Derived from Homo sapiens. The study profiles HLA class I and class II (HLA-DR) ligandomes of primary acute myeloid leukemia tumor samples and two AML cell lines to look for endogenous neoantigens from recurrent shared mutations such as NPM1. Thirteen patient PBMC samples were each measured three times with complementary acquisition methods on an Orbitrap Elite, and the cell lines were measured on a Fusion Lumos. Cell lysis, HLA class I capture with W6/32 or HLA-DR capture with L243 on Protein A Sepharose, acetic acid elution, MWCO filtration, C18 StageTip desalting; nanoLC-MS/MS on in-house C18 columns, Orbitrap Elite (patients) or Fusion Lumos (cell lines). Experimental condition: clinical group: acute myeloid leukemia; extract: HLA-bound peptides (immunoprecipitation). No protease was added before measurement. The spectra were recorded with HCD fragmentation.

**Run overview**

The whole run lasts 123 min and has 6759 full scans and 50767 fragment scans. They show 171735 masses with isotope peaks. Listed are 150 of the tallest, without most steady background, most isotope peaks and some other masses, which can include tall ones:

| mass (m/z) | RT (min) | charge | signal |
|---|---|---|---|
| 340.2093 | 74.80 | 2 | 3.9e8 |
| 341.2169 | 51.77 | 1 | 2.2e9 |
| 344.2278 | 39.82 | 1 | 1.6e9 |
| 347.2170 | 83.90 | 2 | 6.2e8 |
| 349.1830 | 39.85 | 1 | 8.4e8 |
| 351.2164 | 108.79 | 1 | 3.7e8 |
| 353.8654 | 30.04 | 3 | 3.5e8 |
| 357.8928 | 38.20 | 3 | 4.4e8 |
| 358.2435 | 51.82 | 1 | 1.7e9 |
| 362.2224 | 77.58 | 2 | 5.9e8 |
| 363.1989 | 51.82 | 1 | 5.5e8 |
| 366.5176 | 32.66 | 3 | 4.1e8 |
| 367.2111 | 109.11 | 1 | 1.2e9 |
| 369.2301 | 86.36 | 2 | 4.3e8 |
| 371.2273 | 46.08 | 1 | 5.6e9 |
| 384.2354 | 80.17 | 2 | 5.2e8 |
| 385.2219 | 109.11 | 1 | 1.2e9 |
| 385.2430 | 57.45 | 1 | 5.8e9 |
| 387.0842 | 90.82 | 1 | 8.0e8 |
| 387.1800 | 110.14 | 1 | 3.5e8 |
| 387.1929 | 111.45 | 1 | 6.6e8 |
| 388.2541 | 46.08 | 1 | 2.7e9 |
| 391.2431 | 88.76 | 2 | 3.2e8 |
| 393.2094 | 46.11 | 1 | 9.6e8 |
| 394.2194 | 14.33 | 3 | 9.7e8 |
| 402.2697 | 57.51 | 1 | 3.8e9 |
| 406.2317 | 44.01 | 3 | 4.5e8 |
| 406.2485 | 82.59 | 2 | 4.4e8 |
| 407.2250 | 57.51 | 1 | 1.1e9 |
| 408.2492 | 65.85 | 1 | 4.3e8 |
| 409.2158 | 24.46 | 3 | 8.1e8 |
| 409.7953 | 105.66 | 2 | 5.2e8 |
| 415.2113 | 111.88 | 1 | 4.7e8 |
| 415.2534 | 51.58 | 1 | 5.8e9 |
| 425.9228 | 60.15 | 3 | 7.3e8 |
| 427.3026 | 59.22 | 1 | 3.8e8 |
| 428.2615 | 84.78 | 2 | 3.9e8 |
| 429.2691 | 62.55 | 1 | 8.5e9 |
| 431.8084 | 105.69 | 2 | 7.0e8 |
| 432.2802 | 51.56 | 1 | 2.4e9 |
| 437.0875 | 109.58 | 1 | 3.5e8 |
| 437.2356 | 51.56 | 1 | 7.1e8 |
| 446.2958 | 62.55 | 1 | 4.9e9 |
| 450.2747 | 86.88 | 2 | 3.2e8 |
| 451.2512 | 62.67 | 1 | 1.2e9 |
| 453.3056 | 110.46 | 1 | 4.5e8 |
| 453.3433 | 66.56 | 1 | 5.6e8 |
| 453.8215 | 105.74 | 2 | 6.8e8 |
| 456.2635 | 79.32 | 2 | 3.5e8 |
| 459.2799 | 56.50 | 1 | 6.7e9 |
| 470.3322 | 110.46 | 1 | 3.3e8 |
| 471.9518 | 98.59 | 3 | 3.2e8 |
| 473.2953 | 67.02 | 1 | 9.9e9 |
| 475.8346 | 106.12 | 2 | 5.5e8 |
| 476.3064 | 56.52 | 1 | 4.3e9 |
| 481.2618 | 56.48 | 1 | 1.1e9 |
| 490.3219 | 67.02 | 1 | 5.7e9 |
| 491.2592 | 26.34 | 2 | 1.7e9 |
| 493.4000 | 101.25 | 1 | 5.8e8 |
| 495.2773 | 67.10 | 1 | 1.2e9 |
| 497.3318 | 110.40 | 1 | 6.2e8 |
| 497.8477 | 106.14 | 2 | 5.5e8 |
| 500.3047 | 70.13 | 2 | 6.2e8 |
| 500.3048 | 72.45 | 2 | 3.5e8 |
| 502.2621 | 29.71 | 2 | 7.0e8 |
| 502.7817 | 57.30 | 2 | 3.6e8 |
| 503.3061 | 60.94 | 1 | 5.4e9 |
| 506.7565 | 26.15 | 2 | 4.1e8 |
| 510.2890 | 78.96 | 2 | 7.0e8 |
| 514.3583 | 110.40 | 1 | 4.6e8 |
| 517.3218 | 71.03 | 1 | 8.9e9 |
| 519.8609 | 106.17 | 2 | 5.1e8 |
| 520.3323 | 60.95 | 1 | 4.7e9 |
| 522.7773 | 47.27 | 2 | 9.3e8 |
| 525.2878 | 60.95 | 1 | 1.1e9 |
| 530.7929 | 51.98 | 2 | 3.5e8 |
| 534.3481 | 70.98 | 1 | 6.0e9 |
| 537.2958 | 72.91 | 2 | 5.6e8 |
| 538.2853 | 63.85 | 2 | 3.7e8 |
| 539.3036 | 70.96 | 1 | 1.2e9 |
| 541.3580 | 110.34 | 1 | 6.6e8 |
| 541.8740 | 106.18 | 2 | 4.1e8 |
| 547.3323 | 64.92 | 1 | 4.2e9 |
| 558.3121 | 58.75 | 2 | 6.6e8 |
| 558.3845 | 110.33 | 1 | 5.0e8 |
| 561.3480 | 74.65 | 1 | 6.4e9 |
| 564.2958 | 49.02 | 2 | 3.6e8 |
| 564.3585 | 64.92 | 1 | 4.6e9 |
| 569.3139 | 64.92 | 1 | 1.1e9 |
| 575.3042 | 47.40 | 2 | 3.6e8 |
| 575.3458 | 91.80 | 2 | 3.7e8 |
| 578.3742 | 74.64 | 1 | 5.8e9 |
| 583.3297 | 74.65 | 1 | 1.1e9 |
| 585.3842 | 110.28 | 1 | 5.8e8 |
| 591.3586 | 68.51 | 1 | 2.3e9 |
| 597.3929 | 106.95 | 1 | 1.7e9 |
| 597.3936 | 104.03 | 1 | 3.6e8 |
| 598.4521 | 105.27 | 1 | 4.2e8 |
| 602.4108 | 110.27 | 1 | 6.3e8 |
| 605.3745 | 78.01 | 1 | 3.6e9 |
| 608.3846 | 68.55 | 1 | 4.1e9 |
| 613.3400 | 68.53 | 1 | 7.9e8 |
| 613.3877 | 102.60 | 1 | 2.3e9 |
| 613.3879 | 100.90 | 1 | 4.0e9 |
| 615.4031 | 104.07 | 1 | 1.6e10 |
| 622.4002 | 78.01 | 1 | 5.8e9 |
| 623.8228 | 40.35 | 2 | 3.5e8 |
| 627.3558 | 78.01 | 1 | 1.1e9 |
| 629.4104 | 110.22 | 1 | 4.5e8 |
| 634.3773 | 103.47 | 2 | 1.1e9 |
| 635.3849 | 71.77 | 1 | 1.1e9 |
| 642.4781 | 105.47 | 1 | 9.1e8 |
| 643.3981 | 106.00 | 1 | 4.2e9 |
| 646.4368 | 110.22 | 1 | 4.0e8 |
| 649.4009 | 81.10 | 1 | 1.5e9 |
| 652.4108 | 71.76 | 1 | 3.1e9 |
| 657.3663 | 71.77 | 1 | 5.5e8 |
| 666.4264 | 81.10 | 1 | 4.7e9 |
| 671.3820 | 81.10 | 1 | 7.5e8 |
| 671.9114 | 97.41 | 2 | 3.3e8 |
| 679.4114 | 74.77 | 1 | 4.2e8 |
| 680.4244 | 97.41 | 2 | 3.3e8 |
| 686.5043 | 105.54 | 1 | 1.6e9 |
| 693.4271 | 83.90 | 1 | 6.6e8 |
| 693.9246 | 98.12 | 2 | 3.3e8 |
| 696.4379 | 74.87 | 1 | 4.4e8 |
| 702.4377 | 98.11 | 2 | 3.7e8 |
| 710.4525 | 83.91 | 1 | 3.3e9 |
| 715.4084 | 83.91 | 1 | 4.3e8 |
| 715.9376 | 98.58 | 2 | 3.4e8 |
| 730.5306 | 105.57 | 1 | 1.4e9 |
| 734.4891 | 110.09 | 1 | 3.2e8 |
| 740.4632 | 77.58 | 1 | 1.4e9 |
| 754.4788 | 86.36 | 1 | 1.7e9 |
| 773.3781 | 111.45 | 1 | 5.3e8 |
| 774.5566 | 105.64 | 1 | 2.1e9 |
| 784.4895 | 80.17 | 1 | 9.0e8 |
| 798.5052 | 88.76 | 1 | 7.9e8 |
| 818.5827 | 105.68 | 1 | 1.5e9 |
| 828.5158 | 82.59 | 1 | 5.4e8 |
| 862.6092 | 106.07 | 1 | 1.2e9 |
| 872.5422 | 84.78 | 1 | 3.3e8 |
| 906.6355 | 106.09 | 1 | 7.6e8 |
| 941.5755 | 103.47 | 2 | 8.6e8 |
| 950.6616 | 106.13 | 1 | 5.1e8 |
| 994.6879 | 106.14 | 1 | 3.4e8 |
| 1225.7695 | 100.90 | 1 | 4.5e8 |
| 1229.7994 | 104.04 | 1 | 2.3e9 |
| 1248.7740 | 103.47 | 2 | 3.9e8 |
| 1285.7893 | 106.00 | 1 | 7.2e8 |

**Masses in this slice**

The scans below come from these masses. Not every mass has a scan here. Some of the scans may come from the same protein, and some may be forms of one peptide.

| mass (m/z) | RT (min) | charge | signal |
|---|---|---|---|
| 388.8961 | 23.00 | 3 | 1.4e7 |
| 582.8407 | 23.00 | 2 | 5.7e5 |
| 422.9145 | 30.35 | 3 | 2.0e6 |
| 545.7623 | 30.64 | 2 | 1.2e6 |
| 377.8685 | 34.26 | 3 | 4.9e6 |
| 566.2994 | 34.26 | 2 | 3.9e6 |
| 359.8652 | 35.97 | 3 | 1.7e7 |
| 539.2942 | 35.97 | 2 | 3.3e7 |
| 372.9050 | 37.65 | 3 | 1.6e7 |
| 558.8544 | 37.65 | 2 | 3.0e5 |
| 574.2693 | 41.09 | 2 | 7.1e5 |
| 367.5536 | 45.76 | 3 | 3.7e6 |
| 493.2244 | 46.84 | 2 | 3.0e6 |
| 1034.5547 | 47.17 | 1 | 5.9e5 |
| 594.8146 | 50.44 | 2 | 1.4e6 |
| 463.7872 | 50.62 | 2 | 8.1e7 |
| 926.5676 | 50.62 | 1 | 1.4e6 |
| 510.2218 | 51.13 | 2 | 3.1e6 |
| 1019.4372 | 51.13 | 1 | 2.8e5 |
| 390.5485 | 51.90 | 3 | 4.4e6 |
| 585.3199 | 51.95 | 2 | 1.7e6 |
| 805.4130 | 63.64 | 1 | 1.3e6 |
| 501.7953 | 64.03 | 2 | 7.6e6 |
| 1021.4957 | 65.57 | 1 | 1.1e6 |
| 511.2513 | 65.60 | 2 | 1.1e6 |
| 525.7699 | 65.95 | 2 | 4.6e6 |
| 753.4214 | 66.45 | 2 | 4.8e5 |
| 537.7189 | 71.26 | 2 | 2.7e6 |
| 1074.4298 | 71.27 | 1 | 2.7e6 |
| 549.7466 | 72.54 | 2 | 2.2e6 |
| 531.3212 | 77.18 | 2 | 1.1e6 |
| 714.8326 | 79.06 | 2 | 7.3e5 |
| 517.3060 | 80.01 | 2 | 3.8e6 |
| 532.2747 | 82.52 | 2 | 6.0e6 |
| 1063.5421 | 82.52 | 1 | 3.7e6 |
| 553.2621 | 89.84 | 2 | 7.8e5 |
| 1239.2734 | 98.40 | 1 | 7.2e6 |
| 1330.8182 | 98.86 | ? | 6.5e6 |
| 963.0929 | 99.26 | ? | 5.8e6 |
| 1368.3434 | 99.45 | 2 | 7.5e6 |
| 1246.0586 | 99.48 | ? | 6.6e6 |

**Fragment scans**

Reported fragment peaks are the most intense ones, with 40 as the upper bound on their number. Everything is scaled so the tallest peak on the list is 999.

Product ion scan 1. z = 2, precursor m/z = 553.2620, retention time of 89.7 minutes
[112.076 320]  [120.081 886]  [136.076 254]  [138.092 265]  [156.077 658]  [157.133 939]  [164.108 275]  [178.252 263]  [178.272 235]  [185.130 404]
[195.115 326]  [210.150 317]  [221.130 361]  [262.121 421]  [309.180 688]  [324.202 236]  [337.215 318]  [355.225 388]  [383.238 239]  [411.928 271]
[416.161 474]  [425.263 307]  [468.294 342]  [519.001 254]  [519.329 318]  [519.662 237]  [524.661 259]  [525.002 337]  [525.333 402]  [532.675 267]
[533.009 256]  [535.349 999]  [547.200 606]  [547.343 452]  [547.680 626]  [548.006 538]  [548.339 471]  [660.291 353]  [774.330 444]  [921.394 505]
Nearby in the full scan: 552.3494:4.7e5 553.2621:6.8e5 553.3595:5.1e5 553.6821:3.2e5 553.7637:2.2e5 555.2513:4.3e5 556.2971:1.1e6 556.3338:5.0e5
Peak annotations:
120.081 → immonium F
156.077 → y(1)
157.133 → a(2)
185.130 → b(2)
416.161 → y(3)
547.200 → y(4)
660.291 → y(5)
774.330 → y(6)
921.394 → y(7)
Proposed sequence: ALFNIMMEH
Conf.: very high, 99%
Protein: Dedicator of cytokinesis protein 2 (DOCK2, Q92608)

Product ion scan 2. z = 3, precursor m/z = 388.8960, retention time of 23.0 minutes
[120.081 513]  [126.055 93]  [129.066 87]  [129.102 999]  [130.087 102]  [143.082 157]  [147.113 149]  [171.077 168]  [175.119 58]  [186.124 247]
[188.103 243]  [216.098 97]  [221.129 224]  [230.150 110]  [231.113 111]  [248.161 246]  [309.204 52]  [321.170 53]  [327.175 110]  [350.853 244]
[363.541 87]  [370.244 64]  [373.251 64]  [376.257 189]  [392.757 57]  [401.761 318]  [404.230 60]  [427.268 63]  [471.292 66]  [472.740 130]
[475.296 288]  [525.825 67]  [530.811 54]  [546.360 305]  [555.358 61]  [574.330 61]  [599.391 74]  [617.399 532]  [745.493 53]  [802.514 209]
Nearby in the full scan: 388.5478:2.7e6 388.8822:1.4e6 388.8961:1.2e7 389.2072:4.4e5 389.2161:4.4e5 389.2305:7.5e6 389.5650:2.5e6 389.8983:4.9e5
Peak annotations:
120.081 → immonium F
129.066 → int. AG
129.102 → y(1)-H2O
130.087 → y(1)-NH3
147.113 → y(1)
186.124 → int. GK
188.103 → a(2)
216.098 → b(2)
230.150 → y(2)-H2O
248.161 → y(2)
309.204 → y(6)(2+)
370.244 → int. KAGI
373.251 → y(7)(2+)
376.257 → y(3)
392.757 → y(8)-H2O(2+)
401.761 → y(8)(2+)
404.230 → int. FGKA
475.296 → y(9)(2+)
525.825 → y(10)(2+)
546.360 → y(5)
599.391 → y(6)-H2O
617.399 → y(6)
745.493 → y(7)
802.514 → y(8)
Proposed sequence: NTFGKAGIKTK
Conf.: very high, 99%
Protein: FMR1-interacting protein NUFIP2 (NUFIP2, Q7Z417)

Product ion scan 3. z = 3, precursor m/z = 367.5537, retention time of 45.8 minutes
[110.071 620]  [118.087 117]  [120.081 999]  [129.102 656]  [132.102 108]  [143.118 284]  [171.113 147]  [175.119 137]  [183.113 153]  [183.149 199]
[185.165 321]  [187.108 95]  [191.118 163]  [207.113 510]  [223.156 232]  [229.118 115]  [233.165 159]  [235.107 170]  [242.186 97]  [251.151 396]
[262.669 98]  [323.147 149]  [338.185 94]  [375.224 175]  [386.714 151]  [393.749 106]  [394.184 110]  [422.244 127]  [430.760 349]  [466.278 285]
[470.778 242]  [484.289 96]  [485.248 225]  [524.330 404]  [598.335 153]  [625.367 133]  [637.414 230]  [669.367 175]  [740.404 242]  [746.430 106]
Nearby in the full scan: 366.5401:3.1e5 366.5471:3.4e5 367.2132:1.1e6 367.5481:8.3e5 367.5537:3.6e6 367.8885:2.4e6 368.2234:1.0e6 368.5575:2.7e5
Peak annotations: no ion series assigned
Proposed sequence: unassigned

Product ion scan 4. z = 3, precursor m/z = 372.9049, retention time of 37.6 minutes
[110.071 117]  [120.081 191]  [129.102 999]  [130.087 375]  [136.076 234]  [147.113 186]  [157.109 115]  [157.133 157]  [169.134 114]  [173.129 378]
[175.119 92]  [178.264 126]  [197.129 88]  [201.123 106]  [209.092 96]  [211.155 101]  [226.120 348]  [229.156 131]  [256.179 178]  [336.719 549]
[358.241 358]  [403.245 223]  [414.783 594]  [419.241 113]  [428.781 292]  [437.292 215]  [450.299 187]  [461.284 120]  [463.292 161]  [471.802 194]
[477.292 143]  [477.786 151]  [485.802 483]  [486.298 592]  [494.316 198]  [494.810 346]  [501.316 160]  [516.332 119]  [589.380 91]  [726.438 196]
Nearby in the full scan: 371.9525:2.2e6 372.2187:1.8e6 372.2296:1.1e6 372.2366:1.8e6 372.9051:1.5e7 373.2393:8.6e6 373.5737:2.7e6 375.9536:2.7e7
Peak annotations:
120.081 → b(2)-NH3(2+)
129.102 → y(1)-H2O
130.087 → y(1)-NH3
147.113 → y(1)
256.179 → b(2)
336.719 → b(5)(2+)
403.245 → b(3)
428.781 → b(7)(2+)
477.292 → b(8)-NH3(2+)
485.802 → b(8)(2+)
516.332 → b(4)
726.438 → b(6)-NH3
Proposed sequence: RVFLRAINK
Conf.: very high, 99%
Protein: Dedicator of cytokinesis protein 2 (DOCK2, Q92608)

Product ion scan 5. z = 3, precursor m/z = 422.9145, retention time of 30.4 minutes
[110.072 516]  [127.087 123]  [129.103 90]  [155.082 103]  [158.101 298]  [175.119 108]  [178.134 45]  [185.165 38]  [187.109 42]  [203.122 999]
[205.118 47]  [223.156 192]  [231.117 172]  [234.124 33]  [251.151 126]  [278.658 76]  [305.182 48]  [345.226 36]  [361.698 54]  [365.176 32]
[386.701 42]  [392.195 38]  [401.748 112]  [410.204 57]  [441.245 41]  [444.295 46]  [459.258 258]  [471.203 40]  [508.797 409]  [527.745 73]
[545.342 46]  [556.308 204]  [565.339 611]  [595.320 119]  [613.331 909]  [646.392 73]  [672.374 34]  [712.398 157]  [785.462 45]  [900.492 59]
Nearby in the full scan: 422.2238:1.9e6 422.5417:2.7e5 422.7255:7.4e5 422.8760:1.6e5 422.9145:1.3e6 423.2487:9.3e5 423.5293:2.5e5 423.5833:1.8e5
Peak annotations:
110.072 → immonium H
175.119 → y(1)
223.156 → a(2)
251.151 → b(2)
345.226 → y(3)
361.698 → b(6)(2+)
401.748 → y(7)(2+)
444.295 → y(4)
459.258 → y(8)(2+)
508.797 → y(9)(2+)
545.342 → y(5)
565.339 → y(10)(2+)
646.392 → y(6)
785.462 → y(7)-NH3
900.492 → y(8)-NH3
Proposed sequence: HLVDRTTVVAR
Conf.: very high, 99%
Protein: Dedicator of cytokinesis protein 2 (DOCK2, Q92608)
Likely also present: MVGPPGTGK [z=2] - b(2) 231.117, y(3) 305.182, y(6) 556.308, y(7) 613.331, y(8) 712.398

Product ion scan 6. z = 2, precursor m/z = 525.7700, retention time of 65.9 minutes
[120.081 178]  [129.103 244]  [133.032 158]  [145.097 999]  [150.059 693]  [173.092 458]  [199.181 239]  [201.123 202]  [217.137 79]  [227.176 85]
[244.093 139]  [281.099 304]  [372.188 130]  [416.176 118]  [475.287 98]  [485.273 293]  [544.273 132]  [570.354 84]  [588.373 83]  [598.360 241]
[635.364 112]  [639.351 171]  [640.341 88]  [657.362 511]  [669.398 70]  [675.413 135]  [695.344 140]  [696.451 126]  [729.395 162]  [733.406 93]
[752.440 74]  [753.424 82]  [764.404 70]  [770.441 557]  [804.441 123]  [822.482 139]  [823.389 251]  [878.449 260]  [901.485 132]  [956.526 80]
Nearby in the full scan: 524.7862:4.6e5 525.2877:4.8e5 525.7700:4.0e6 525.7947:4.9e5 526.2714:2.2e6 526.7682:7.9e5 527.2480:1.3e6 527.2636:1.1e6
Peak annotations:
145.097 → a(2)
150.059 → y(1)
173.092 → b(2)
199.181 → int. IL-CO
227.176 → int. IL
244.093 → int. NE
281.099 → y(2)
372.188 → int. NEK
416.176 → b(4)
485.273 → int. NEKI
544.273 → b(5)
635.364 → y(5)
639.351 → b(6)-H2O
657.362 → b(6)
764.404 → y(6)
770.441 → b(7)
878.449 → y(7)
901.485 → b(8)
Proposed sequence: TANEKILMM
Conf.: very high, 99%
Protein: Dedicator of cytokinesis protein 2 (DOCK2, Q92608)

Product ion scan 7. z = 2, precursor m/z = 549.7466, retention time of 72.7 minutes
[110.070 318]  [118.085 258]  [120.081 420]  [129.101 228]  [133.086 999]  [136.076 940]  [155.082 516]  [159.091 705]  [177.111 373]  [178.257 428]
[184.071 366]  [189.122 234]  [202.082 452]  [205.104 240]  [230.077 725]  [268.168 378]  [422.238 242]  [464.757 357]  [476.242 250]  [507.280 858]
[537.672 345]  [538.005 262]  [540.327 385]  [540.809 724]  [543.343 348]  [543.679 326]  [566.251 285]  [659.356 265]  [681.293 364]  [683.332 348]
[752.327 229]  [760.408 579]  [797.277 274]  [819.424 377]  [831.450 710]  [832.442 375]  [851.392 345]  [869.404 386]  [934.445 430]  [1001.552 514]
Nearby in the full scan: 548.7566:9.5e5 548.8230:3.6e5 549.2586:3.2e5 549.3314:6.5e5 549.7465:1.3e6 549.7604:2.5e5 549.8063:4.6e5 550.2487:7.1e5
Peak annotations:
110.070 → immonium H
118.085 → y(1)
159.091 → immonium W
189.122 → y(2)
202.082 → a(2)
230.077 → b(2)
683.332 → y(6)
797.277 → b(6)
851.392 → y(7)-H2O
869.404 → y(7)
Proposed sequence: NDWEDHLAV
Conf.: very high, 99%
Protein: Heat shock protein HSP 90-beta (HSP90AB1, P08238) (or a close relative)

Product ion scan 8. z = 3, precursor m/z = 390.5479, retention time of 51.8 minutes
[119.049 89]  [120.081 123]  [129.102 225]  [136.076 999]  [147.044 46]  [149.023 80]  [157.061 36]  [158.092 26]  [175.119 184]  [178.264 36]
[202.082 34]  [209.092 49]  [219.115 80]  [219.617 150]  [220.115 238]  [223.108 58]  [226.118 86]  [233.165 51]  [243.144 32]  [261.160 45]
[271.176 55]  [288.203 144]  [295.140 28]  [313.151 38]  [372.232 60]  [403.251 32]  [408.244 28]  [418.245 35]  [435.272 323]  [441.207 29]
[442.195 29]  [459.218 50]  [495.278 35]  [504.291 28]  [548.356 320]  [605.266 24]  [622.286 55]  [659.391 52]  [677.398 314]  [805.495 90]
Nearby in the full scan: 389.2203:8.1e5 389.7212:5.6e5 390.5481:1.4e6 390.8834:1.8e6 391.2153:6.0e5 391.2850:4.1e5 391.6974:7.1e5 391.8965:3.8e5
Peak annotations:
120.081 → immonium F
136.076 → immonium Y
158.092 → y(1)-NH3
175.119 → y(1)
202.082 → int. SN
223.108 → a(2)
233.165 → int. IF-CO
243.144 → int. NK
261.160 → int. IF
271.176 → y(2)-NH3
288.203 → y(2)
403.251 → y(6)(2+)
418.245 → y(3)-NH3
435.272 → y(3)
459.218 → int. SNKE
495.278 → y(8)-NH3(2+)
548.356 → y(4)
622.286 → b(5)
659.391 → y(5)-H2O
677.398 → y(5)
805.495 → y(6)
Proposed sequence: YSNKEIFLR
Conf.: very high, 99%
Protein: Heat shock protein HSP 90-beta (HSP90AB1, P08238) (or a close relative)

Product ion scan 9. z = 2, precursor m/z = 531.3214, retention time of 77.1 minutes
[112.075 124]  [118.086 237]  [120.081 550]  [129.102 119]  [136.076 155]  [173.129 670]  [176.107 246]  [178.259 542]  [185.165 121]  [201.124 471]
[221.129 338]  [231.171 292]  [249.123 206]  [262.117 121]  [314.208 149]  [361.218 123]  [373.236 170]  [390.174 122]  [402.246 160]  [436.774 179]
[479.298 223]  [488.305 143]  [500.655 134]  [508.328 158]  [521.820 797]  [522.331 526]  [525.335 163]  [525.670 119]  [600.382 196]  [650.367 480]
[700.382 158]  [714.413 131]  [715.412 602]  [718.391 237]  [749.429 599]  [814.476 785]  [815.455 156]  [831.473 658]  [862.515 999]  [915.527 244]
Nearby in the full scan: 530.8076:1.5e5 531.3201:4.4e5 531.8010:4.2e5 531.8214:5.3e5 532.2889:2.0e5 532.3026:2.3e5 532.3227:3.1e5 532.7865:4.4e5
Peak annotations:
118.086 → y(1)
120.081 → immonium F
231.171 → y(2)
262.117 → b(2)
390.174 → b(3)
700.382 → b(6)-H2O
718.391 → b(6)
831.473 → b(7)
Proposed sequence: FNQKSILIV
Conf.: high, 85%
Protein: Zinc finger protein 585B (ZNF585B, Q52M93) (or a close relative)

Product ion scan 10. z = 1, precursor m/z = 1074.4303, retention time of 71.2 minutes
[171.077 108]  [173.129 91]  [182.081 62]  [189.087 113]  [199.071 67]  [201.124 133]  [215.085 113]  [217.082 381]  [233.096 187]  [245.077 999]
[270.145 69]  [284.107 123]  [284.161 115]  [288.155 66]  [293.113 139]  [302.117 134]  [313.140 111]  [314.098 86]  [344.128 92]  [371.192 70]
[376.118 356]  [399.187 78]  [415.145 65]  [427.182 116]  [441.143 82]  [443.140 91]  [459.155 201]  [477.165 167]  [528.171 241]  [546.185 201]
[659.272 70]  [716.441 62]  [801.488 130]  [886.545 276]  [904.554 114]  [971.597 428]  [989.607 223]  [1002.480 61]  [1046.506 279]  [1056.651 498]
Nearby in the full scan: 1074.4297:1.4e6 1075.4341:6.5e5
Peak annotations:
182.081 → y(1)
217.082 → a(2)
245.077 → b(2)
270.145 → int. SLS-H2O
288.155 → int. SLS
293.113 → y(2)-H2O
376.118 → b(3)
459.155 → b(4)-H2O
477.165 → b(4)
546.185 → b(5)-H2O
659.272 → b(6)-H2O
Proposed sequence: DEMTSLSEY
Conf.: very high, 99%
Protein: Heat shock protein HSP 90-beta (HSP90AB1, P08238) (or a close relative)

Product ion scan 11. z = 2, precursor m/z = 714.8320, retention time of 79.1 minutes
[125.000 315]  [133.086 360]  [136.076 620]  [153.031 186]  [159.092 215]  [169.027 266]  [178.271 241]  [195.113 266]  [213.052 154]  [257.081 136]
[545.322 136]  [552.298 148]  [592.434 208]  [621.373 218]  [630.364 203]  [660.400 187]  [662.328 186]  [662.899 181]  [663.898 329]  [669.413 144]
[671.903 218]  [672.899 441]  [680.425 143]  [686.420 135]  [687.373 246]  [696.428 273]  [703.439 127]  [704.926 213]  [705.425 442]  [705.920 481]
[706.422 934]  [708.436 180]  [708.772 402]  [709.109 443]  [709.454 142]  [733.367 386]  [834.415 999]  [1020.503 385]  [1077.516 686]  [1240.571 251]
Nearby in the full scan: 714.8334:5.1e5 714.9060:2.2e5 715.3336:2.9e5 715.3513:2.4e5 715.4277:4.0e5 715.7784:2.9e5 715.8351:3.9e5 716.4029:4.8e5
Peak annotations:
136.076 → immonium Y
159.092 → immonium W
662.328 → y(5)
733.367 → y(6)
834.415 → y(7)
1020.503 → y(8)
1077.516 → y(9)
1240.571 → y(10)
Proposed sequence: STYGWTANMERI
Conf.: very high, 99%
Protein: Heat shock protein HSP 90-beta (HSP90AB1, P08238) (or a close relative)

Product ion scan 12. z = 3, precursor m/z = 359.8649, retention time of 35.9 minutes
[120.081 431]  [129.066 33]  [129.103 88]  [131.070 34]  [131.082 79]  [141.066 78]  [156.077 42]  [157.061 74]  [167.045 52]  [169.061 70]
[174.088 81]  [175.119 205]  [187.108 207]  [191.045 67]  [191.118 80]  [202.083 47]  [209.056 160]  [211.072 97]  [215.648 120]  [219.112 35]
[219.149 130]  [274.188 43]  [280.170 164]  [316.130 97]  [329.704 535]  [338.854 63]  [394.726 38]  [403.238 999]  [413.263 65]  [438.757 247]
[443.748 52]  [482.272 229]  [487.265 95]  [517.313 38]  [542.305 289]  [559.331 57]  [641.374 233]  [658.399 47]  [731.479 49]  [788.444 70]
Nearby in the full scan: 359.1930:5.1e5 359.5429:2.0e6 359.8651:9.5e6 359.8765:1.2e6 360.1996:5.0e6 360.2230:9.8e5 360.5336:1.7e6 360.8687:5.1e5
Peak annotations:
120.081 → immonium F
174.088 → a(2)
175.119 → y(1)
191.118 → int. AF-CO
202.083 → b(2)
215.648 → y(3)(2+)
219.112 → int. AF
274.188 → y(2)
280.170 → y(4)(2+)
329.704 → y(5)(2+)
394.726 → y(6)-NH3(2+)
403.238 → y(6)(2+)
413.263 → y(3)-NH3
438.757 → y(7)(2+)
482.272 → y(8)(2+)
542.305 → y(4)-NH3
559.331 → y(4)
641.374 → y(5)-NH3
658.399 → y(5)
788.444 → y(6)-NH3
Proposed sequence: NSAFVERVR
Conf.: very high, 99%
Protein: Heat shock protein HSP 90-beta (HSP90AB1, P08238) (or a close relative)

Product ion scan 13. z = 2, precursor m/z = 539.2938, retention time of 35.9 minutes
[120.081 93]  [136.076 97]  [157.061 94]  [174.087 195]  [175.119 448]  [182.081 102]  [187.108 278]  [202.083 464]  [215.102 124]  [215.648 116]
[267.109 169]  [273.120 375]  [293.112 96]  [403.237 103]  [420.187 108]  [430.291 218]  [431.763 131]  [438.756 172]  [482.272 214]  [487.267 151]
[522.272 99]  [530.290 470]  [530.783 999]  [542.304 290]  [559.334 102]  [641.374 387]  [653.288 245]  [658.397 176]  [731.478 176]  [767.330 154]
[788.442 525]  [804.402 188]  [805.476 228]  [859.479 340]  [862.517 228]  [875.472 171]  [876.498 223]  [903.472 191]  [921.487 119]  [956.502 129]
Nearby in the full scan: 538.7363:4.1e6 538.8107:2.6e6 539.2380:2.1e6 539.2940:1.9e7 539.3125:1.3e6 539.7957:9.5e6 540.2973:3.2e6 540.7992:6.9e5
Same neutral mass as scan 12, at another charge and at about the same time. The peaks in common include scan 12's b(2), y(1), y(4), y(5), y(6)(2+), y(7)(2+) and y(8)(2+).
Peak annotations:
120.081 → immonium F
174.087 → a(2)
175.119 → y(1)
202.083 → b(2)
273.120 → b(3)
403.237 → y(6)(2+)
420.187 → b(4)
430.291 → y(3)
438.756 → y(7)(2+)
482.272 → y(8)(2+)
530.290 → precursor-H2O(2+)
530.783 → precursor-NH3(2+)
542.304 → y(4)-NH3
559.334 → y(4)
641.374 → y(5)-NH3
658.397 → y(5)
788.442 → y(6)-NH3
804.402 → b(7)
805.476 → y(6)
859.479 → y(7)-NH3
875.472 → a(8)
876.498 → y(7)
903.472 → b(8)
Proposed sequence: NSAFVERVR
Conf.: very high, 99%
Protein: Heat shock protein HSP 90-beta (HSP90AB1, P08238) (or a close relative)

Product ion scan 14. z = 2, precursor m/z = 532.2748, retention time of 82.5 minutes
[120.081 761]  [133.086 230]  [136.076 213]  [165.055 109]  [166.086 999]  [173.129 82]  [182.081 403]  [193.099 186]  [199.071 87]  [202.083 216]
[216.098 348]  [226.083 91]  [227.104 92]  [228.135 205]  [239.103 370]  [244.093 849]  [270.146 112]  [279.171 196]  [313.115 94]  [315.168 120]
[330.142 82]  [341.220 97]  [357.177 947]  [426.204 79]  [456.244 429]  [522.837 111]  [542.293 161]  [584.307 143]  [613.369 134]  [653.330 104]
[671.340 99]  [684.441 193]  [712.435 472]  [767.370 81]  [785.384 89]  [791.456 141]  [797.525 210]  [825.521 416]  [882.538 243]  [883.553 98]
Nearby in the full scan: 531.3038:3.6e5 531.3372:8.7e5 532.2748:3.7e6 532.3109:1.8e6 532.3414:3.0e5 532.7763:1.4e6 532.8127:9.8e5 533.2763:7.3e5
Peak annotations:
120.081 → immonium F
166.086 → y(1)
202.083 → int. SN
216.098 → a(2)
226.083 → b(2)-H2O
228.135 → int. VQ
244.093 → b(2)
279.171 → y(2)
315.168 → int. VQS
330.142 → int. QSN
341.220 → int. IVQ
357.177 → b(3)
456.244 → b(4)
584.307 → b(5)
653.330 → b(6)-H2O
671.340 → b(6)
767.370 → b(7)-H2O
785.384 → b(7)
Proposed sequence: NEIVQSNLF
Conf.: very high, 99%
Protein: Dedicator of cytokinesis protein 2 (DOCK2, Q92608)

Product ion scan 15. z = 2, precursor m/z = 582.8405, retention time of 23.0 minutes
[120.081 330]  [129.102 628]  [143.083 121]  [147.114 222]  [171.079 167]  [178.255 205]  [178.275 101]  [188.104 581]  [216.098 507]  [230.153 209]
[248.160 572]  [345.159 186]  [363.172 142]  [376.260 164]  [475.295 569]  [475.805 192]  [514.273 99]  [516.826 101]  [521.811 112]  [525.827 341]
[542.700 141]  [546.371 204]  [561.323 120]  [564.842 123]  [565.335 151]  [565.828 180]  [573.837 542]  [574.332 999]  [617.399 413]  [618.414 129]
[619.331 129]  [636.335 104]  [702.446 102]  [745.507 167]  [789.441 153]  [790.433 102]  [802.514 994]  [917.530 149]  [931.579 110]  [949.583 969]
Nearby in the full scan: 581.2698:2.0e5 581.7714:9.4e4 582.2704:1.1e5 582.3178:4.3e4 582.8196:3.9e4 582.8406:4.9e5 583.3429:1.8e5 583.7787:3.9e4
Same neutral mass as scan 2, at another charge and at about the same time. Recurring here: that scan's y(2), y(3), y(5), y(6), y(7), y(8), y(9)(2+) and y(10)(2+).
Peak annotations:
120.081 → immonium F
129.102 → y(1)-H2O
147.114 → y(1)
188.104 → a(2)
216.098 → b(2)
230.153 → y(2)-H2O
248.160 → y(2)
345.159 → b(3)-H2O
363.172 → b(3)
376.260 → y(3)
475.295 → y(9)(2+)
516.826 → y(10)-H2O(2+)
525.827 → y(10)(2+)
546.371 → y(5)
573.837 → precursor-H2O(2+)
574.332 → precursor-NH3(2+)
617.399 → y(6)
619.331 → b(6)
745.507 → y(7)
789.441 → b(8)
802.514 → y(8)
917.530 → b(9)
931.579 → y(9)-H2O
949.583 → y(9)
Proposed sequence: NTFGKAGIKTK
Conf.: very high, 99%
Protein: FMR1-interacting protein NUFIP2 (NUFIP2, Q7Z417)

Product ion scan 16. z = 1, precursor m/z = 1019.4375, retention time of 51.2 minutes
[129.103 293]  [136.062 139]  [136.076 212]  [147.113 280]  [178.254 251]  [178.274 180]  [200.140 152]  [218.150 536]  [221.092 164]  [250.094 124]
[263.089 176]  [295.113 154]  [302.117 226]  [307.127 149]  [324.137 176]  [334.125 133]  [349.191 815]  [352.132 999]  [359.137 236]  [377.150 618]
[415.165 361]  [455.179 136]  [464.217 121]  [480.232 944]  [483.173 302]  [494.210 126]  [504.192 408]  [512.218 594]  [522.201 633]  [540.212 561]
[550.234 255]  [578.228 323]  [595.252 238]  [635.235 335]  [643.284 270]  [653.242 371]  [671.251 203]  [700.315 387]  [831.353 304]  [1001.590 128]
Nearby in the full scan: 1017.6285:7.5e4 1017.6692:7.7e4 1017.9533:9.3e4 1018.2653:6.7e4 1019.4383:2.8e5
Peak annotations:
129.103 → y(1)-H2O
136.076 → immonium Y
147.113 → y(1)
200.140 → y(2)-H2O
218.150 → y(2)
221.092 → int. GY
263.089 → int. MM
295.113 → int. YM
334.125 → int. MMA
349.191 → y(3)
352.132 → int. MGY
359.137 → b(4)-H2O
377.150 → b(4)
480.232 → y(4)
483.173 → int. MGYM
512.218 → a(5)
522.201 → b(5)-H2O
540.212 → b(5)
653.242 → b(6)-H2O
671.251 → b(6)
700.315 → y(6)
831.353 → y(7)
Proposed sequence: STMGYMMAK
Conf.: very high, 99%
Protein: Heat shock protein HSP 90-beta (HSP90AB1, P08238) (or a close relative)

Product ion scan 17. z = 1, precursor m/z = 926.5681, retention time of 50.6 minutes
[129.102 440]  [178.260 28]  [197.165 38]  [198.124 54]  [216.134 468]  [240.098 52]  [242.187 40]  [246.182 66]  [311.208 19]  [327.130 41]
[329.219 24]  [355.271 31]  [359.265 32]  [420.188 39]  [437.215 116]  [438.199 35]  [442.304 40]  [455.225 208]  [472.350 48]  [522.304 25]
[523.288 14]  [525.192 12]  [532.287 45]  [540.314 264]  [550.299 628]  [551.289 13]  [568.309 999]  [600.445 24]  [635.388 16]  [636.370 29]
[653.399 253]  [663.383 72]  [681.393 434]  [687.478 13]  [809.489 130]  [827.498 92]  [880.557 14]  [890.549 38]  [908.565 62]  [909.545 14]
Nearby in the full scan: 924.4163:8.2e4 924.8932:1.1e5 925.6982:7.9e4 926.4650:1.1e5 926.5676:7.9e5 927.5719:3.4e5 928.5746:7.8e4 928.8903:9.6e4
Peak annotations:
198.124 → int. SK-H2O
216.134 → int. SK
240.098 → b(2)
242.187 → int. KI
246.182 → y(2)
311.208 → int. SKI-H2O
327.130 → b(3)
329.219 → int. SKI
355.271 → int. KIL
359.265 → y(3)
437.215 → b(4)-H2O
438.199 → b(4)-NH3
442.304 → int. SKIL
455.225 → b(4)
472.350 → y(4)
540.314 → a(5)
550.299 → b(5)-H2O
568.309 → b(5)
600.445 → y(5)
653.399 → a(6)
663.383 → b(6)-H2O
681.393 → b(6)
687.478 → y(6)
809.489 → b(7)
908.565 → precursor-H2O
909.545 → precursor-NH3
Proposed sequence: (pyro)-QQSKILKV
Conf.: very high, 99%
Protein: Heat shock protein HSP 90-beta (HSP90AB1, P08238) (or a close relative)

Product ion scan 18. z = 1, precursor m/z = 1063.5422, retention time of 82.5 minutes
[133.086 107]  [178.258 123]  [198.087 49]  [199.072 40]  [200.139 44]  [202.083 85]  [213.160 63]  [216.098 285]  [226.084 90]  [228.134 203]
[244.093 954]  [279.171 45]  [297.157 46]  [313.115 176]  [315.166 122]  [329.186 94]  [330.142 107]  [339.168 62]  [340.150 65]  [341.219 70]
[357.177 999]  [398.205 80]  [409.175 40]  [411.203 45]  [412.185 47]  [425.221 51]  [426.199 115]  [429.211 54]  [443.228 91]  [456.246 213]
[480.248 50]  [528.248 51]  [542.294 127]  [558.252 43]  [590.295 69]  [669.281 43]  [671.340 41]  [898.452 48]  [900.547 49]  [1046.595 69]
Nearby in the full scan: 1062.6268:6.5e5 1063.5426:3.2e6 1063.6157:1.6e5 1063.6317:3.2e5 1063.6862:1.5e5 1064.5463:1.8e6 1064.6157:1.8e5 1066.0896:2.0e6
Same neutral mass as scan 14, in a different charge state and at about the same time. Recurring here: that scan's b(2), b(3), b(4), b(6) and y(2).
Peak annotations:
200.139 → int. VQ-CO
202.083 → int. SN
213.160 → int. IV
216.098 → a(2)
228.134 → int. VQ
244.093 → b(2)
279.171 → y(2)
297.157 → int. VQS-H2O
315.166 → int. VQS
329.186 → a(3)
330.142 → int. QSN
341.219 → int. IVQ
357.177 → b(3)
429.211 → int. VQSN
443.228 → int. QSNL
456.246 → b(4)
480.248 → y(4)
590.295 → y(5)-H2O
671.340 → b(6)
Proposed sequence: NEIVQSNLF
Conf.: very high, 99%
Protein: Dedicator of cytokinesis protein 2 (DOCK2, Q92608)

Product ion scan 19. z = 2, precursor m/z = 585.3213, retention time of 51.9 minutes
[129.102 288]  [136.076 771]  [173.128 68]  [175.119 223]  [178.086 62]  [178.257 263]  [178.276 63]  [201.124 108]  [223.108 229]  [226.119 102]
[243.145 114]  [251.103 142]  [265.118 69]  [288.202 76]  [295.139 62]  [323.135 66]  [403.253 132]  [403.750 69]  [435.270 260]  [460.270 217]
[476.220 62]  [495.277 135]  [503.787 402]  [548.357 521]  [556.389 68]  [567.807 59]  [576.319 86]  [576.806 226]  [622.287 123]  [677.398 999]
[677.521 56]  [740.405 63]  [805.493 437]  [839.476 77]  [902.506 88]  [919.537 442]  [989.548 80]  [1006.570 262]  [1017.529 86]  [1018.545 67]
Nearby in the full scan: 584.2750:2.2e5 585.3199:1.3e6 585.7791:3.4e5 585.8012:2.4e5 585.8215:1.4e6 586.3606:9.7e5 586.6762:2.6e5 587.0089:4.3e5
Same neutral mass as scan 8, at another charge and at about the same time. Shared peaks include scan 8's b(5), y(1), y(2), y(3), y(4), y(5), y(6) and y(6)(2+).
Peak annotations:
136.076 → immonium Y
175.119 → y(1)
223.108 → a(2)
243.145 → int. NK
251.103 → b(2)
288.202 → y(2)
403.253 → y(6)(2+)
435.270 → y(3)
460.270 → y(7)(2+)
476.220 → b(4)-NH3
495.277 → y(8)-NH3(2+)
503.787 → y(8)(2+)
548.357 → y(4)
576.319 → precursor-H2O(2+)
576.806 → precursor-NH3(2+)
622.287 → b(5)
677.398 → y(5)
805.493 → y(6)
902.506 → y(7)-NH3
919.537 → y(7)
989.548 → y(8)-NH3
1006.570 → y(8)
Proposed sequence: YSNKEIFLR
Conf.: very high, 99%
Protein: Heat shock protein HSP 90-beta (HSP90AB1, P08238) (or a close relative)

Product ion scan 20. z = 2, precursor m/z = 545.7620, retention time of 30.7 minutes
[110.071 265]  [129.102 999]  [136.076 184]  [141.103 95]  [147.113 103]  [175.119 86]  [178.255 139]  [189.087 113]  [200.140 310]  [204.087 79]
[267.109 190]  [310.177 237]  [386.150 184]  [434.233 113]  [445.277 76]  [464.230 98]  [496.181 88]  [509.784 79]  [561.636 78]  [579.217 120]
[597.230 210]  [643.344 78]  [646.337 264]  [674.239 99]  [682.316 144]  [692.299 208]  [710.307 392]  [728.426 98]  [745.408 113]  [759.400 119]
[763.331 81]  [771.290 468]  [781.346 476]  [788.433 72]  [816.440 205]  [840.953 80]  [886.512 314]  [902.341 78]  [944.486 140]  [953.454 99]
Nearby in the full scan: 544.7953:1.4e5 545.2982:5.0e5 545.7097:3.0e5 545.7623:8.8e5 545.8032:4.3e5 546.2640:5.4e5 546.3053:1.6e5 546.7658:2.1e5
Peak annotations:
110.071 → immonium H
136.076 → immonium Y
267.109 → b(2)
310.177 → y(2)
496.181 → b(4)
579.217 → b(5)-H2O
597.230 → b(5)
682.316 → a(6)
692.299 → b(6)-H2O
710.307 → b(6)
763.331 → b(7)-H2O
781.346 → b(7)
953.454 → y(8)
Proposed sequence: HENDTIAKY
Conf.: very high, 99%
Protein: Vacuolar protein sorting-associated protein 26B (VPS26B, Q4G0F5)

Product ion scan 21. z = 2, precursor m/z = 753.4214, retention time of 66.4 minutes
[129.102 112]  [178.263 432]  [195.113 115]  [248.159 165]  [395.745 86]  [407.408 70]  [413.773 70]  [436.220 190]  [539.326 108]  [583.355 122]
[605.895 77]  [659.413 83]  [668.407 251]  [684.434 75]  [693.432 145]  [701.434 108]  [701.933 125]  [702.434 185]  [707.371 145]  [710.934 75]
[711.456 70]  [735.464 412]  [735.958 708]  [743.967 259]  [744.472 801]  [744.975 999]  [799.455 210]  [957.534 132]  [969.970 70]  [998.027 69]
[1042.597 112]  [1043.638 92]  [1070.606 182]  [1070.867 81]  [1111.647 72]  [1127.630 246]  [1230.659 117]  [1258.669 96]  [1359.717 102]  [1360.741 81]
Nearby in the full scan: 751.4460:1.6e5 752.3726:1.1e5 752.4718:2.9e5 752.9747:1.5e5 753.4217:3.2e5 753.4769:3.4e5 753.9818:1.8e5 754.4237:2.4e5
Peak annotations:
129.102 → y(1)-H2O
248.159 → y(2)
436.220 → y(4)
684.434 → b(6)
707.371 → y(7)
799.455 → b(7)
957.534 → b(9)
1070.606 → b(10)
1127.630 → b(11)
1230.659 → y(12)-H2O
1258.669 → b(12)
1359.717 → b(13)
Proposed sequence: RTLTIVDTGIGMTK
Conf.: low, 50%
Runners-up: RTLTLVDTGIGMTK (low, 50%)
Protein: Heat shock protein HSP 90-beta (HSP90AB1, P08238) (or a close relative)

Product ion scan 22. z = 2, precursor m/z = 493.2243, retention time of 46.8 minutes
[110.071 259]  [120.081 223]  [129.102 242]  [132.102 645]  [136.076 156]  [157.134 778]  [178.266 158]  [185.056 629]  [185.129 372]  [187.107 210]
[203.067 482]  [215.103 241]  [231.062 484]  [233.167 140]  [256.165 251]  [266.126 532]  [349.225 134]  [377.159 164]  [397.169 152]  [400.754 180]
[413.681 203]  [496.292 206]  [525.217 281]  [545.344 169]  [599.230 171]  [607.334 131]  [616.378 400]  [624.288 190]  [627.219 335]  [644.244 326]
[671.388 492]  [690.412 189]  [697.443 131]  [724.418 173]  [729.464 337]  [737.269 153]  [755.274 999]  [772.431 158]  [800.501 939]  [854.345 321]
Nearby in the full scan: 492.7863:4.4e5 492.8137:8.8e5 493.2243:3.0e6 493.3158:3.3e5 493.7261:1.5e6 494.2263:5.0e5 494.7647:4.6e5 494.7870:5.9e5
Peak annotations:
110.071 → immonium H
132.102 → y(1)
203.067 → a(2)
231.062 → b(2)
397.169 → int. MQH
496.292 → y(4)
627.219 → b(5)
737.269 → b(6)-H2O
755.274 → b(6)
854.345 → b(7)
Proposed sequence: DDMQHQVL
Conf.: high, 95%
Protein: Dedicator of cytokinesis protein 2 (DOCK2, Q92608)

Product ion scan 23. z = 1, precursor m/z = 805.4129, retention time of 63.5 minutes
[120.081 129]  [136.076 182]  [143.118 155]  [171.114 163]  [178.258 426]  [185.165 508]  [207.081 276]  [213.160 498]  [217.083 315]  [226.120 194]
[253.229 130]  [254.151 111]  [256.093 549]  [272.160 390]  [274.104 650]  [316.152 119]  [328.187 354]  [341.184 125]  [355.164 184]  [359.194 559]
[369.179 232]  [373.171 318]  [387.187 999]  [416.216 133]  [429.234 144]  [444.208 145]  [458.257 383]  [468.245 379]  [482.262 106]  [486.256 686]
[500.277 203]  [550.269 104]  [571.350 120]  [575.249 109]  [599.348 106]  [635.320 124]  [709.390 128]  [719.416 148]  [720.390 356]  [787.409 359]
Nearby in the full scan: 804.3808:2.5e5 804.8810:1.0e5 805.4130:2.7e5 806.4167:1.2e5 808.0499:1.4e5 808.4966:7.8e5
Peak annotations:
185.165 → a(2)
207.081 → y(2)
213.160 → b(2)
254.151 → int. TGI-H2O
256.093 → int. DTG-H2O
272.160 → int. TGI
274.104 → int. DTG
316.152 → int. VDT
328.187 → b(3)
373.171 → int. VDTG
387.187 → int. DTGI
429.234 → b(4)
468.245 → b(5)-H2O
486.256 → b(5)
575.249 → y(6)-H2O
787.409 → precursor-H2O
Proposed sequence: IVDTGIGM
Conf.: low, 45%
Runners-up: LVDTGIGM (low, 45%)
Protein: Heat shock protein HSP 90-beta (HSP90AB1, P08238) (or a close relative)

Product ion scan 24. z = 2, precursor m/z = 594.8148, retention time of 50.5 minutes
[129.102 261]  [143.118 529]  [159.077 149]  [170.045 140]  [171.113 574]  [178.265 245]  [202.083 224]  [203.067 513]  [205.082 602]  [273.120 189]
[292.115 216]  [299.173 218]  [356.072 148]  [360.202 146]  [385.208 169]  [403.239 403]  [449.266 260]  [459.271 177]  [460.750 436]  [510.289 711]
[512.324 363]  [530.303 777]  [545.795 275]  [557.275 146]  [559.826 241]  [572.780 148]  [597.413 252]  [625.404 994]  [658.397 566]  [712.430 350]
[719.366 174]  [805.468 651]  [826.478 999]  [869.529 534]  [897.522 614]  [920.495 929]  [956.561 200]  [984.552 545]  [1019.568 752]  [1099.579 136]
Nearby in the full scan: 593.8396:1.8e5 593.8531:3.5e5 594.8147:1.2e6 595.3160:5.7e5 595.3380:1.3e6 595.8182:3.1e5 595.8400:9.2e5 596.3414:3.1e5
Peak annotations:
205.082 → y(2)
273.120 → int. SNA
292.115 → y(3)
449.266 → b(8)(2+)
512.324 → b(4)
597.413 → a(5)
625.404 → b(5)
712.430 → b(6)
826.478 → b(7)
869.529 → a(8)
897.522 → b(8)
956.561 → a(9)
984.552 → b(9)
1099.579 → b(10)
Proposed sequence: LRELISNASDA
Conf.: moderate, 65%
Runners-up: IRELISNASDA (very low, 30%)
Protein: Heat shock protein HSP 90-beta (HSP90AB1, P08238) (or a close relative)
Likely also present: AVVDFKAVQGR [z=2] - b(2) 171.113, y(3) 360.202, b(4) 385.208, y(4) 459.271, y(5) 530.303, y(7) 805.468, y(8) 920.495, y(9) 1019.568

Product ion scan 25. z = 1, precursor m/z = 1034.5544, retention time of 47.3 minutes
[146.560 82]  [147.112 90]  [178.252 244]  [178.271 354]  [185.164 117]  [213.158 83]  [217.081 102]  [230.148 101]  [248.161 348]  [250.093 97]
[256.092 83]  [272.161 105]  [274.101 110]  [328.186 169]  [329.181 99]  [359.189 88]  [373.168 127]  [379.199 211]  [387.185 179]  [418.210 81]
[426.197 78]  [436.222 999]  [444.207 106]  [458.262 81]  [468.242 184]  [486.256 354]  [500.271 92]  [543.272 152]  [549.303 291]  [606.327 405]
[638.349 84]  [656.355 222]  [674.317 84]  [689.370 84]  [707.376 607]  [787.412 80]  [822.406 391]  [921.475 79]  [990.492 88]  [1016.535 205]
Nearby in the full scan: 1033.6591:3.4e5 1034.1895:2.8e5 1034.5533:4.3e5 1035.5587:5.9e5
Peak annotations:
147.112 → y(1)
185.164 → a(2)
213.158 → b(2)
217.081 → int. DT
230.148 → y(2)-H2O
248.161 → y(2)
256.092 → int. DTG-H2O
272.161 → int. TGI
274.101 → int. DTG
328.186 → b(3)
329.181 → int. TGIG
379.199 → y(3)
387.185 → int. DTGI
418.210 → y(4)-H2O
436.222 → y(4)
458.262 → a(5)
468.242 → b(5)-H2O
486.256 → b(5)
549.303 → y(5)
606.327 → y(6)
638.349 → b(7)-H2O
656.355 → b(7)
689.370 → y(7)-H2O
707.376 → y(7)
787.412 → b(8)
822.406 → y(8)
921.475 → y(9)
1016.535 → precursor-H2O
Proposed sequence: IVDTGIGMTK
Conf.: low, 50%
Runners-up: LVDTGIGMTK (low, 50%)
Protein: Heat shock protein HSP 90-beta (HSP90AB1, P08238) (or a close relative)

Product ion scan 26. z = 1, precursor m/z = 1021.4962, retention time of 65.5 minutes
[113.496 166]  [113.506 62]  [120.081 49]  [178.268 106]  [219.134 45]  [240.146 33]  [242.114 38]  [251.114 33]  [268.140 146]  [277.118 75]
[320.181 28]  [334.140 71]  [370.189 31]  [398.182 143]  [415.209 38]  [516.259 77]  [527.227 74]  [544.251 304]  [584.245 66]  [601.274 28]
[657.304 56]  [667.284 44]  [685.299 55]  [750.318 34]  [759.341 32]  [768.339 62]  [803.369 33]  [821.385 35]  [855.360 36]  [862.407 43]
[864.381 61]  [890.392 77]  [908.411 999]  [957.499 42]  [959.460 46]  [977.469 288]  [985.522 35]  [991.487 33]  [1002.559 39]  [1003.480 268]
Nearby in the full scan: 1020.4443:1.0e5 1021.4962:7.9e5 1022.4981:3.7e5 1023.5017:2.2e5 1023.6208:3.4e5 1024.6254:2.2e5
Peak annotations:
120.081 → immonium F
219.134 → y(2)
240.146 → a(2)
268.140 → b(2)
320.181 → y(3)
334.140 → int. FEG
415.209 → b(3)
516.259 → a(4)
527.227 → b(4)-NH3
544.251 → b(4)
584.245 → b(5)-NH3
601.274 → b(5)
685.299 → b(6)-NH3
803.369 → b(7)
862.407 → a(8)
890.392 → b(8)
1003.480 → precursor-H2O
Proposed sequence: (pyro)-QRFEGTTSL
Conf.: very high, 99%
Protein: Vacuolar protein sorting-associated protein 26B (VPS26B, Q4G0F5)

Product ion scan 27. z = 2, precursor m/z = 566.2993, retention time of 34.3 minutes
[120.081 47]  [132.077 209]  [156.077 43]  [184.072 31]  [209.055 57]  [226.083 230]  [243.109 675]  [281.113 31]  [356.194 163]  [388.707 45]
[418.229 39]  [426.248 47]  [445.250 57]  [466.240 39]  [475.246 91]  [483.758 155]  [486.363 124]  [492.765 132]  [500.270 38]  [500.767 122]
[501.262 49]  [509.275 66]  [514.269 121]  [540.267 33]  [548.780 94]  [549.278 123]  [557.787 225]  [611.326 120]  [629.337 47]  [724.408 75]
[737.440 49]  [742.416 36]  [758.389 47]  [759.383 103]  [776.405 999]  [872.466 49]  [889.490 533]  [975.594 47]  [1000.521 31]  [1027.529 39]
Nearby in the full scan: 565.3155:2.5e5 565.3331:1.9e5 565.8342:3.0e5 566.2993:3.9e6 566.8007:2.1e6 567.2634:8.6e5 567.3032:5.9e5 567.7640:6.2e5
Peak annotations:
120.081 → immonium F
226.083 → b(2)-NH3
243.109 → b(2)
281.113 → y(2)
356.194 → b(3)
388.707 → y(6)(2+)
426.248 → b(7)(2+)
445.250 → y(7)(2+)
475.246 → b(8)-NH3(2+)
483.758 → b(8)(2+)
500.270 → y(8)-H2O(2+)
500.767 → y(8)-NH3(2+)
509.275 → y(8)(2+)
557.787 → precursor-NH3(2+)
611.326 → int. PRKND
737.440 → b(6)
758.389 → y(6)-H2O
759.383 → y(6)-NH3
776.405 → y(6)
872.466 → y(7)-NH3
889.490 → y(7)
1000.521 → y(8)-NH3
Proposed sequence: NQLPRKNDF
Conf.: very high, 99%
Protein: Programmed cell death protein 2 (PDCD2, Q16342)

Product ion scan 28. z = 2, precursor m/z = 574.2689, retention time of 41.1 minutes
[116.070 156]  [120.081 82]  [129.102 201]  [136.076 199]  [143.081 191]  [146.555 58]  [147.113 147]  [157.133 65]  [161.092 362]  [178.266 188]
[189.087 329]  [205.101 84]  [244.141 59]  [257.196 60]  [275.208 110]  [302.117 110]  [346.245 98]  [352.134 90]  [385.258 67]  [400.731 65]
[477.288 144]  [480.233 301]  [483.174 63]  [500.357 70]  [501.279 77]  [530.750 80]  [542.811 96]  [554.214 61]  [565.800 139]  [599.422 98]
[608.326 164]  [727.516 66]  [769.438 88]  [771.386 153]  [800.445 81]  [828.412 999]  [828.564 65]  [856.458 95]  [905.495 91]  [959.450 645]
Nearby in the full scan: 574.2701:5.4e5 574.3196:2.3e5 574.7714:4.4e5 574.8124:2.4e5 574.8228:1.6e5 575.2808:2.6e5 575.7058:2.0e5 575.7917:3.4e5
Against scan 16, the neutral mass is about 128.09 Da heavier. Shared peaks include that scan's y(1). Shifted by that mass: that scan's y(2) to 346.245 (y(3) here), y(3) to 477.288 (y(4) here), y(4) to 608.326 (y(5) here), y(6) to 828.412 (y(7) here), y(7) to 959.450 (y(8) here).
Peak annotations:
129.102 → y(1)-H2O
136.076 → immonium Y
147.113 → y(1)
161.092 → a(2)
189.087 → b(2)
257.196 → y(2)-H2O
275.208 → y(2)
302.117 → b(3)-H2O
346.245 → y(3)
352.134 → int. MGY
477.288 → y(4)
480.233 → y(8)(2+)
483.174 → int. MGYM
530.750 → y(9)(2+)
608.326 → y(5)
771.386 → y(6)
828.412 → y(7)
959.450 → y(8)
Proposed sequence: STMGYMMAKK
Conf.: very high, 99%
Protein: Heat shock protein HSP 90-beta (HSP90AB1, P08238) (or a close relative)

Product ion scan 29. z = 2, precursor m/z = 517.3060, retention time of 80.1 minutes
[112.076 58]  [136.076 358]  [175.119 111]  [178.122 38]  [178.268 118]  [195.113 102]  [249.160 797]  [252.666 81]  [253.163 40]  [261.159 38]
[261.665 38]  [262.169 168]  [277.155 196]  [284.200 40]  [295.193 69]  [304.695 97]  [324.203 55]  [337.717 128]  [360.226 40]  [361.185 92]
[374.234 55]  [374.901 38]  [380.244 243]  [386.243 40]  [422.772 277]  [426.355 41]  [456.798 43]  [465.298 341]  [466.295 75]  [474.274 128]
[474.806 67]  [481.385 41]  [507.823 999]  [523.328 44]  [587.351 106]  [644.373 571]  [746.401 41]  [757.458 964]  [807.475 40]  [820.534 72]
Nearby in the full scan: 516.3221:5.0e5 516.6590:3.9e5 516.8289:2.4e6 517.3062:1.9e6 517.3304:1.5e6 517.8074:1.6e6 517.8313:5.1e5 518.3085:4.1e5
Peak annotations:
136.076 → immonium Y
175.119 → y(1)
249.160 → a(2)
277.155 → b(2)
284.200 → int. IIG
361.185 → y(3)
587.351 → y(5)
644.373 → y(6)
757.458 → y(7)
Proposed sequence: YIIGLIADR
Conf.: very high, 99%
Protein: Dedicator of cytokinesis protein 2 (DOCK2, Q92608)

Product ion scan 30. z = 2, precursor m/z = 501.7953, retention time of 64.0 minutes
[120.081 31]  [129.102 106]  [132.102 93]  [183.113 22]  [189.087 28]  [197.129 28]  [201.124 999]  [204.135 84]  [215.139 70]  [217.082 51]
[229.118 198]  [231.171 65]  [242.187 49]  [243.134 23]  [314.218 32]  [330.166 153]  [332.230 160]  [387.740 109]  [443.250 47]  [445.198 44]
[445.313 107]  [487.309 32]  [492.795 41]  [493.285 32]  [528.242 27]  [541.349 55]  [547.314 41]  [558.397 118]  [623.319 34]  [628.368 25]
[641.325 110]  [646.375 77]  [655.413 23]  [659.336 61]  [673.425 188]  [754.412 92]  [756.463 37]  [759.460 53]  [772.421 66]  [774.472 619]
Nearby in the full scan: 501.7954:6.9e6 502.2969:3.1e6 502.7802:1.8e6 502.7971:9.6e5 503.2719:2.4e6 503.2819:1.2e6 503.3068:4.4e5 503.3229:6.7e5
Peak annotations:
129.102 → y(1)-H2O
189.087 → int. TD-CO
197.129 → int. IT-H2O
201.124 → a(2)
204.135 → y(2)
215.139 → int. IT
217.082 → int. TD
229.118 → b(2)
242.187 → int. IK
314.218 → y(3)-H2O
330.166 → b(3)
332.230 → y(3)
387.740 → y(7)(2+)
443.250 → int. ITDI
445.198 → b(4)
445.313 → y(4)
492.795 → precursor-H2O(2+)
493.285 → precursor-NH3(2+)
558.397 → y(5)
655.413 → y(6)-H2O
673.425 → y(6)
756.463 → y(7)-H2O
774.472 → y(7)
Proposed sequence: DITDIIKGK
Conf.: very high, 99%
Protein: Dedicator of cytokinesis protein 2 (DOCK2, Q92608)

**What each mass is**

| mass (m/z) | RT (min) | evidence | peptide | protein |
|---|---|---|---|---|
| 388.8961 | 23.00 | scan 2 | NTFGKAGIKTK | NUFIP2 |
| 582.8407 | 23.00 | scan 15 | NTFGKAGIKTK | NUFIP2 |
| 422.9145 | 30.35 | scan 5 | HLVDRTTVVAR | DOCK2 |
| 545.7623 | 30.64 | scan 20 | HENDTIAKY | VPS26B |
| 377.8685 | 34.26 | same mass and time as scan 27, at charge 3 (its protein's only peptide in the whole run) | NQLPRKNDF | PDCD2 (rests on one peptide) |
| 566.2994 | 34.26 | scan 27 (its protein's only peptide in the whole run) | NQLPRKNDF | PDCD2 (rests on one peptide) |
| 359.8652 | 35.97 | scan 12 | NSAFVERVR | HSP90AB1 (or a close relative) |
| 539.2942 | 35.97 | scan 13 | NSAFVERVR | HSP90AB1 (or a close relative) |
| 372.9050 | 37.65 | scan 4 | RVFLRAINK | DOCK2 |
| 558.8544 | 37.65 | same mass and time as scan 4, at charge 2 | RVFLRAINK | DOCK2 |
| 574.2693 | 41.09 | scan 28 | STMGYMMAKK | HSP90AB1 (or a close relative) |
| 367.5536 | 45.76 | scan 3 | unknown | - |
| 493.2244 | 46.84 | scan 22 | DDMQHQVL | DOCK2 |
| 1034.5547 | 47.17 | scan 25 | IVDTGIGMTK (I or L uncertain) | HSP90AB1 (or a close relative) |
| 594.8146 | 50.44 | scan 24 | LRELISNASDA (I or L uncertain) | HSP90AB1 (or a close relative) |
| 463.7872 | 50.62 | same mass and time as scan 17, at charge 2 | (pyro)-QQSKILKV | HSP90AB1 (or a close relative) |
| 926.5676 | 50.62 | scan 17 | (pyro)-QQSKILKV | HSP90AB1 (or a close relative) |
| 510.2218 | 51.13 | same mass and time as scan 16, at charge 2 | STMGYMMAK | HSP90AB1 (or a close relative) |
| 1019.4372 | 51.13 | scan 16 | STMGYMMAK | HSP90AB1 (or a close relative) |
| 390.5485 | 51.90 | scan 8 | YSNKEIFLR | HSP90AB1 (or a close relative) |
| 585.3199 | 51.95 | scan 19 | YSNKEIFLR | HSP90AB1 (or a close relative) |
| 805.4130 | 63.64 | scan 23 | IVDTGIGM (I or L uncertain) | HSP90AB1 (or a close relative) |
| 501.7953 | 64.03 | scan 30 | DITDIIKGK | DOCK2 |
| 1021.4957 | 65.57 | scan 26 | (pyro)-QRFEGTTSL | VPS26B |
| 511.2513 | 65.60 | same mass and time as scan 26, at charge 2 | (pyro)-QRFEGTTSL | VPS26B |
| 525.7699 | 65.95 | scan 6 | TANEKILMM | DOCK2 |
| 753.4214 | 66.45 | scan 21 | RTLTIVDTGIGMTK (I or L uncertain) | HSP90AB1 (or a close relative) |
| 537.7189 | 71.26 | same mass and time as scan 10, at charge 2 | DEMTSLSEY | HSP90AB1 (or a close relative) |
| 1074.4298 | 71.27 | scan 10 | DEMTSLSEY | HSP90AB1 (or a close relative) |
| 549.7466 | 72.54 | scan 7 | NDWEDHLAV | HSP90AB1 (or a close relative) |
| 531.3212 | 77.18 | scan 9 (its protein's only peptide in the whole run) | FNQKSILIV | ZNF585B (or a close relative) (rests on one peptide) |
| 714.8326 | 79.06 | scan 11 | STYGWTANMERI | HSP90AB1 (or a close relative) |
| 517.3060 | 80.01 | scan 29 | YIIGLIADR | DOCK2 |
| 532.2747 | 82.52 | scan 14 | NEIVQSNLF | DOCK2 |
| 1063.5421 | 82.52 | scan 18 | NEIVQSNLF | DOCK2 |
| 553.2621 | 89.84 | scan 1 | ALFNIMMEH | DOCK2 |
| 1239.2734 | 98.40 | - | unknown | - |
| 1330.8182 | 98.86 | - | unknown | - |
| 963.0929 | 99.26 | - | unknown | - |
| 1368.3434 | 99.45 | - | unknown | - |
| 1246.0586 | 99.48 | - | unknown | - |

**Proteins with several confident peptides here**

- Scans 1, 4, 5, 6, 14, 18, 22, 29 and 30: 8 peptides of Dedicator of cytokinesis protein 2 (DOCK2, Q92608). These scans cover residues 329-337, 399-409, 655-663, 679-687, 840-848, 873-880, 998-1006 and 1504-1512 of its 1830 residues.
- Scans 7, 8, 10, 11, 12, 13, 16, 17, 19, 21, 23, 24, 25 and 28: 12 peptides of Heat shock protein HSP 90-beta (HSP90AB1, P08238). These scans cover residues 33-50, 82-95, 310-318, 396-403, 464-472, 496-504, 594-605 and 615-624 of its 724 residues. Each could also come from a close relative.
- Scans 20 and 26: 2 peptides of Vacuolar protein sorting-associated protein 26B (VPS26B, Q4G0F5). These scans cover residues 223-231 and 312-320 of its 336 residues.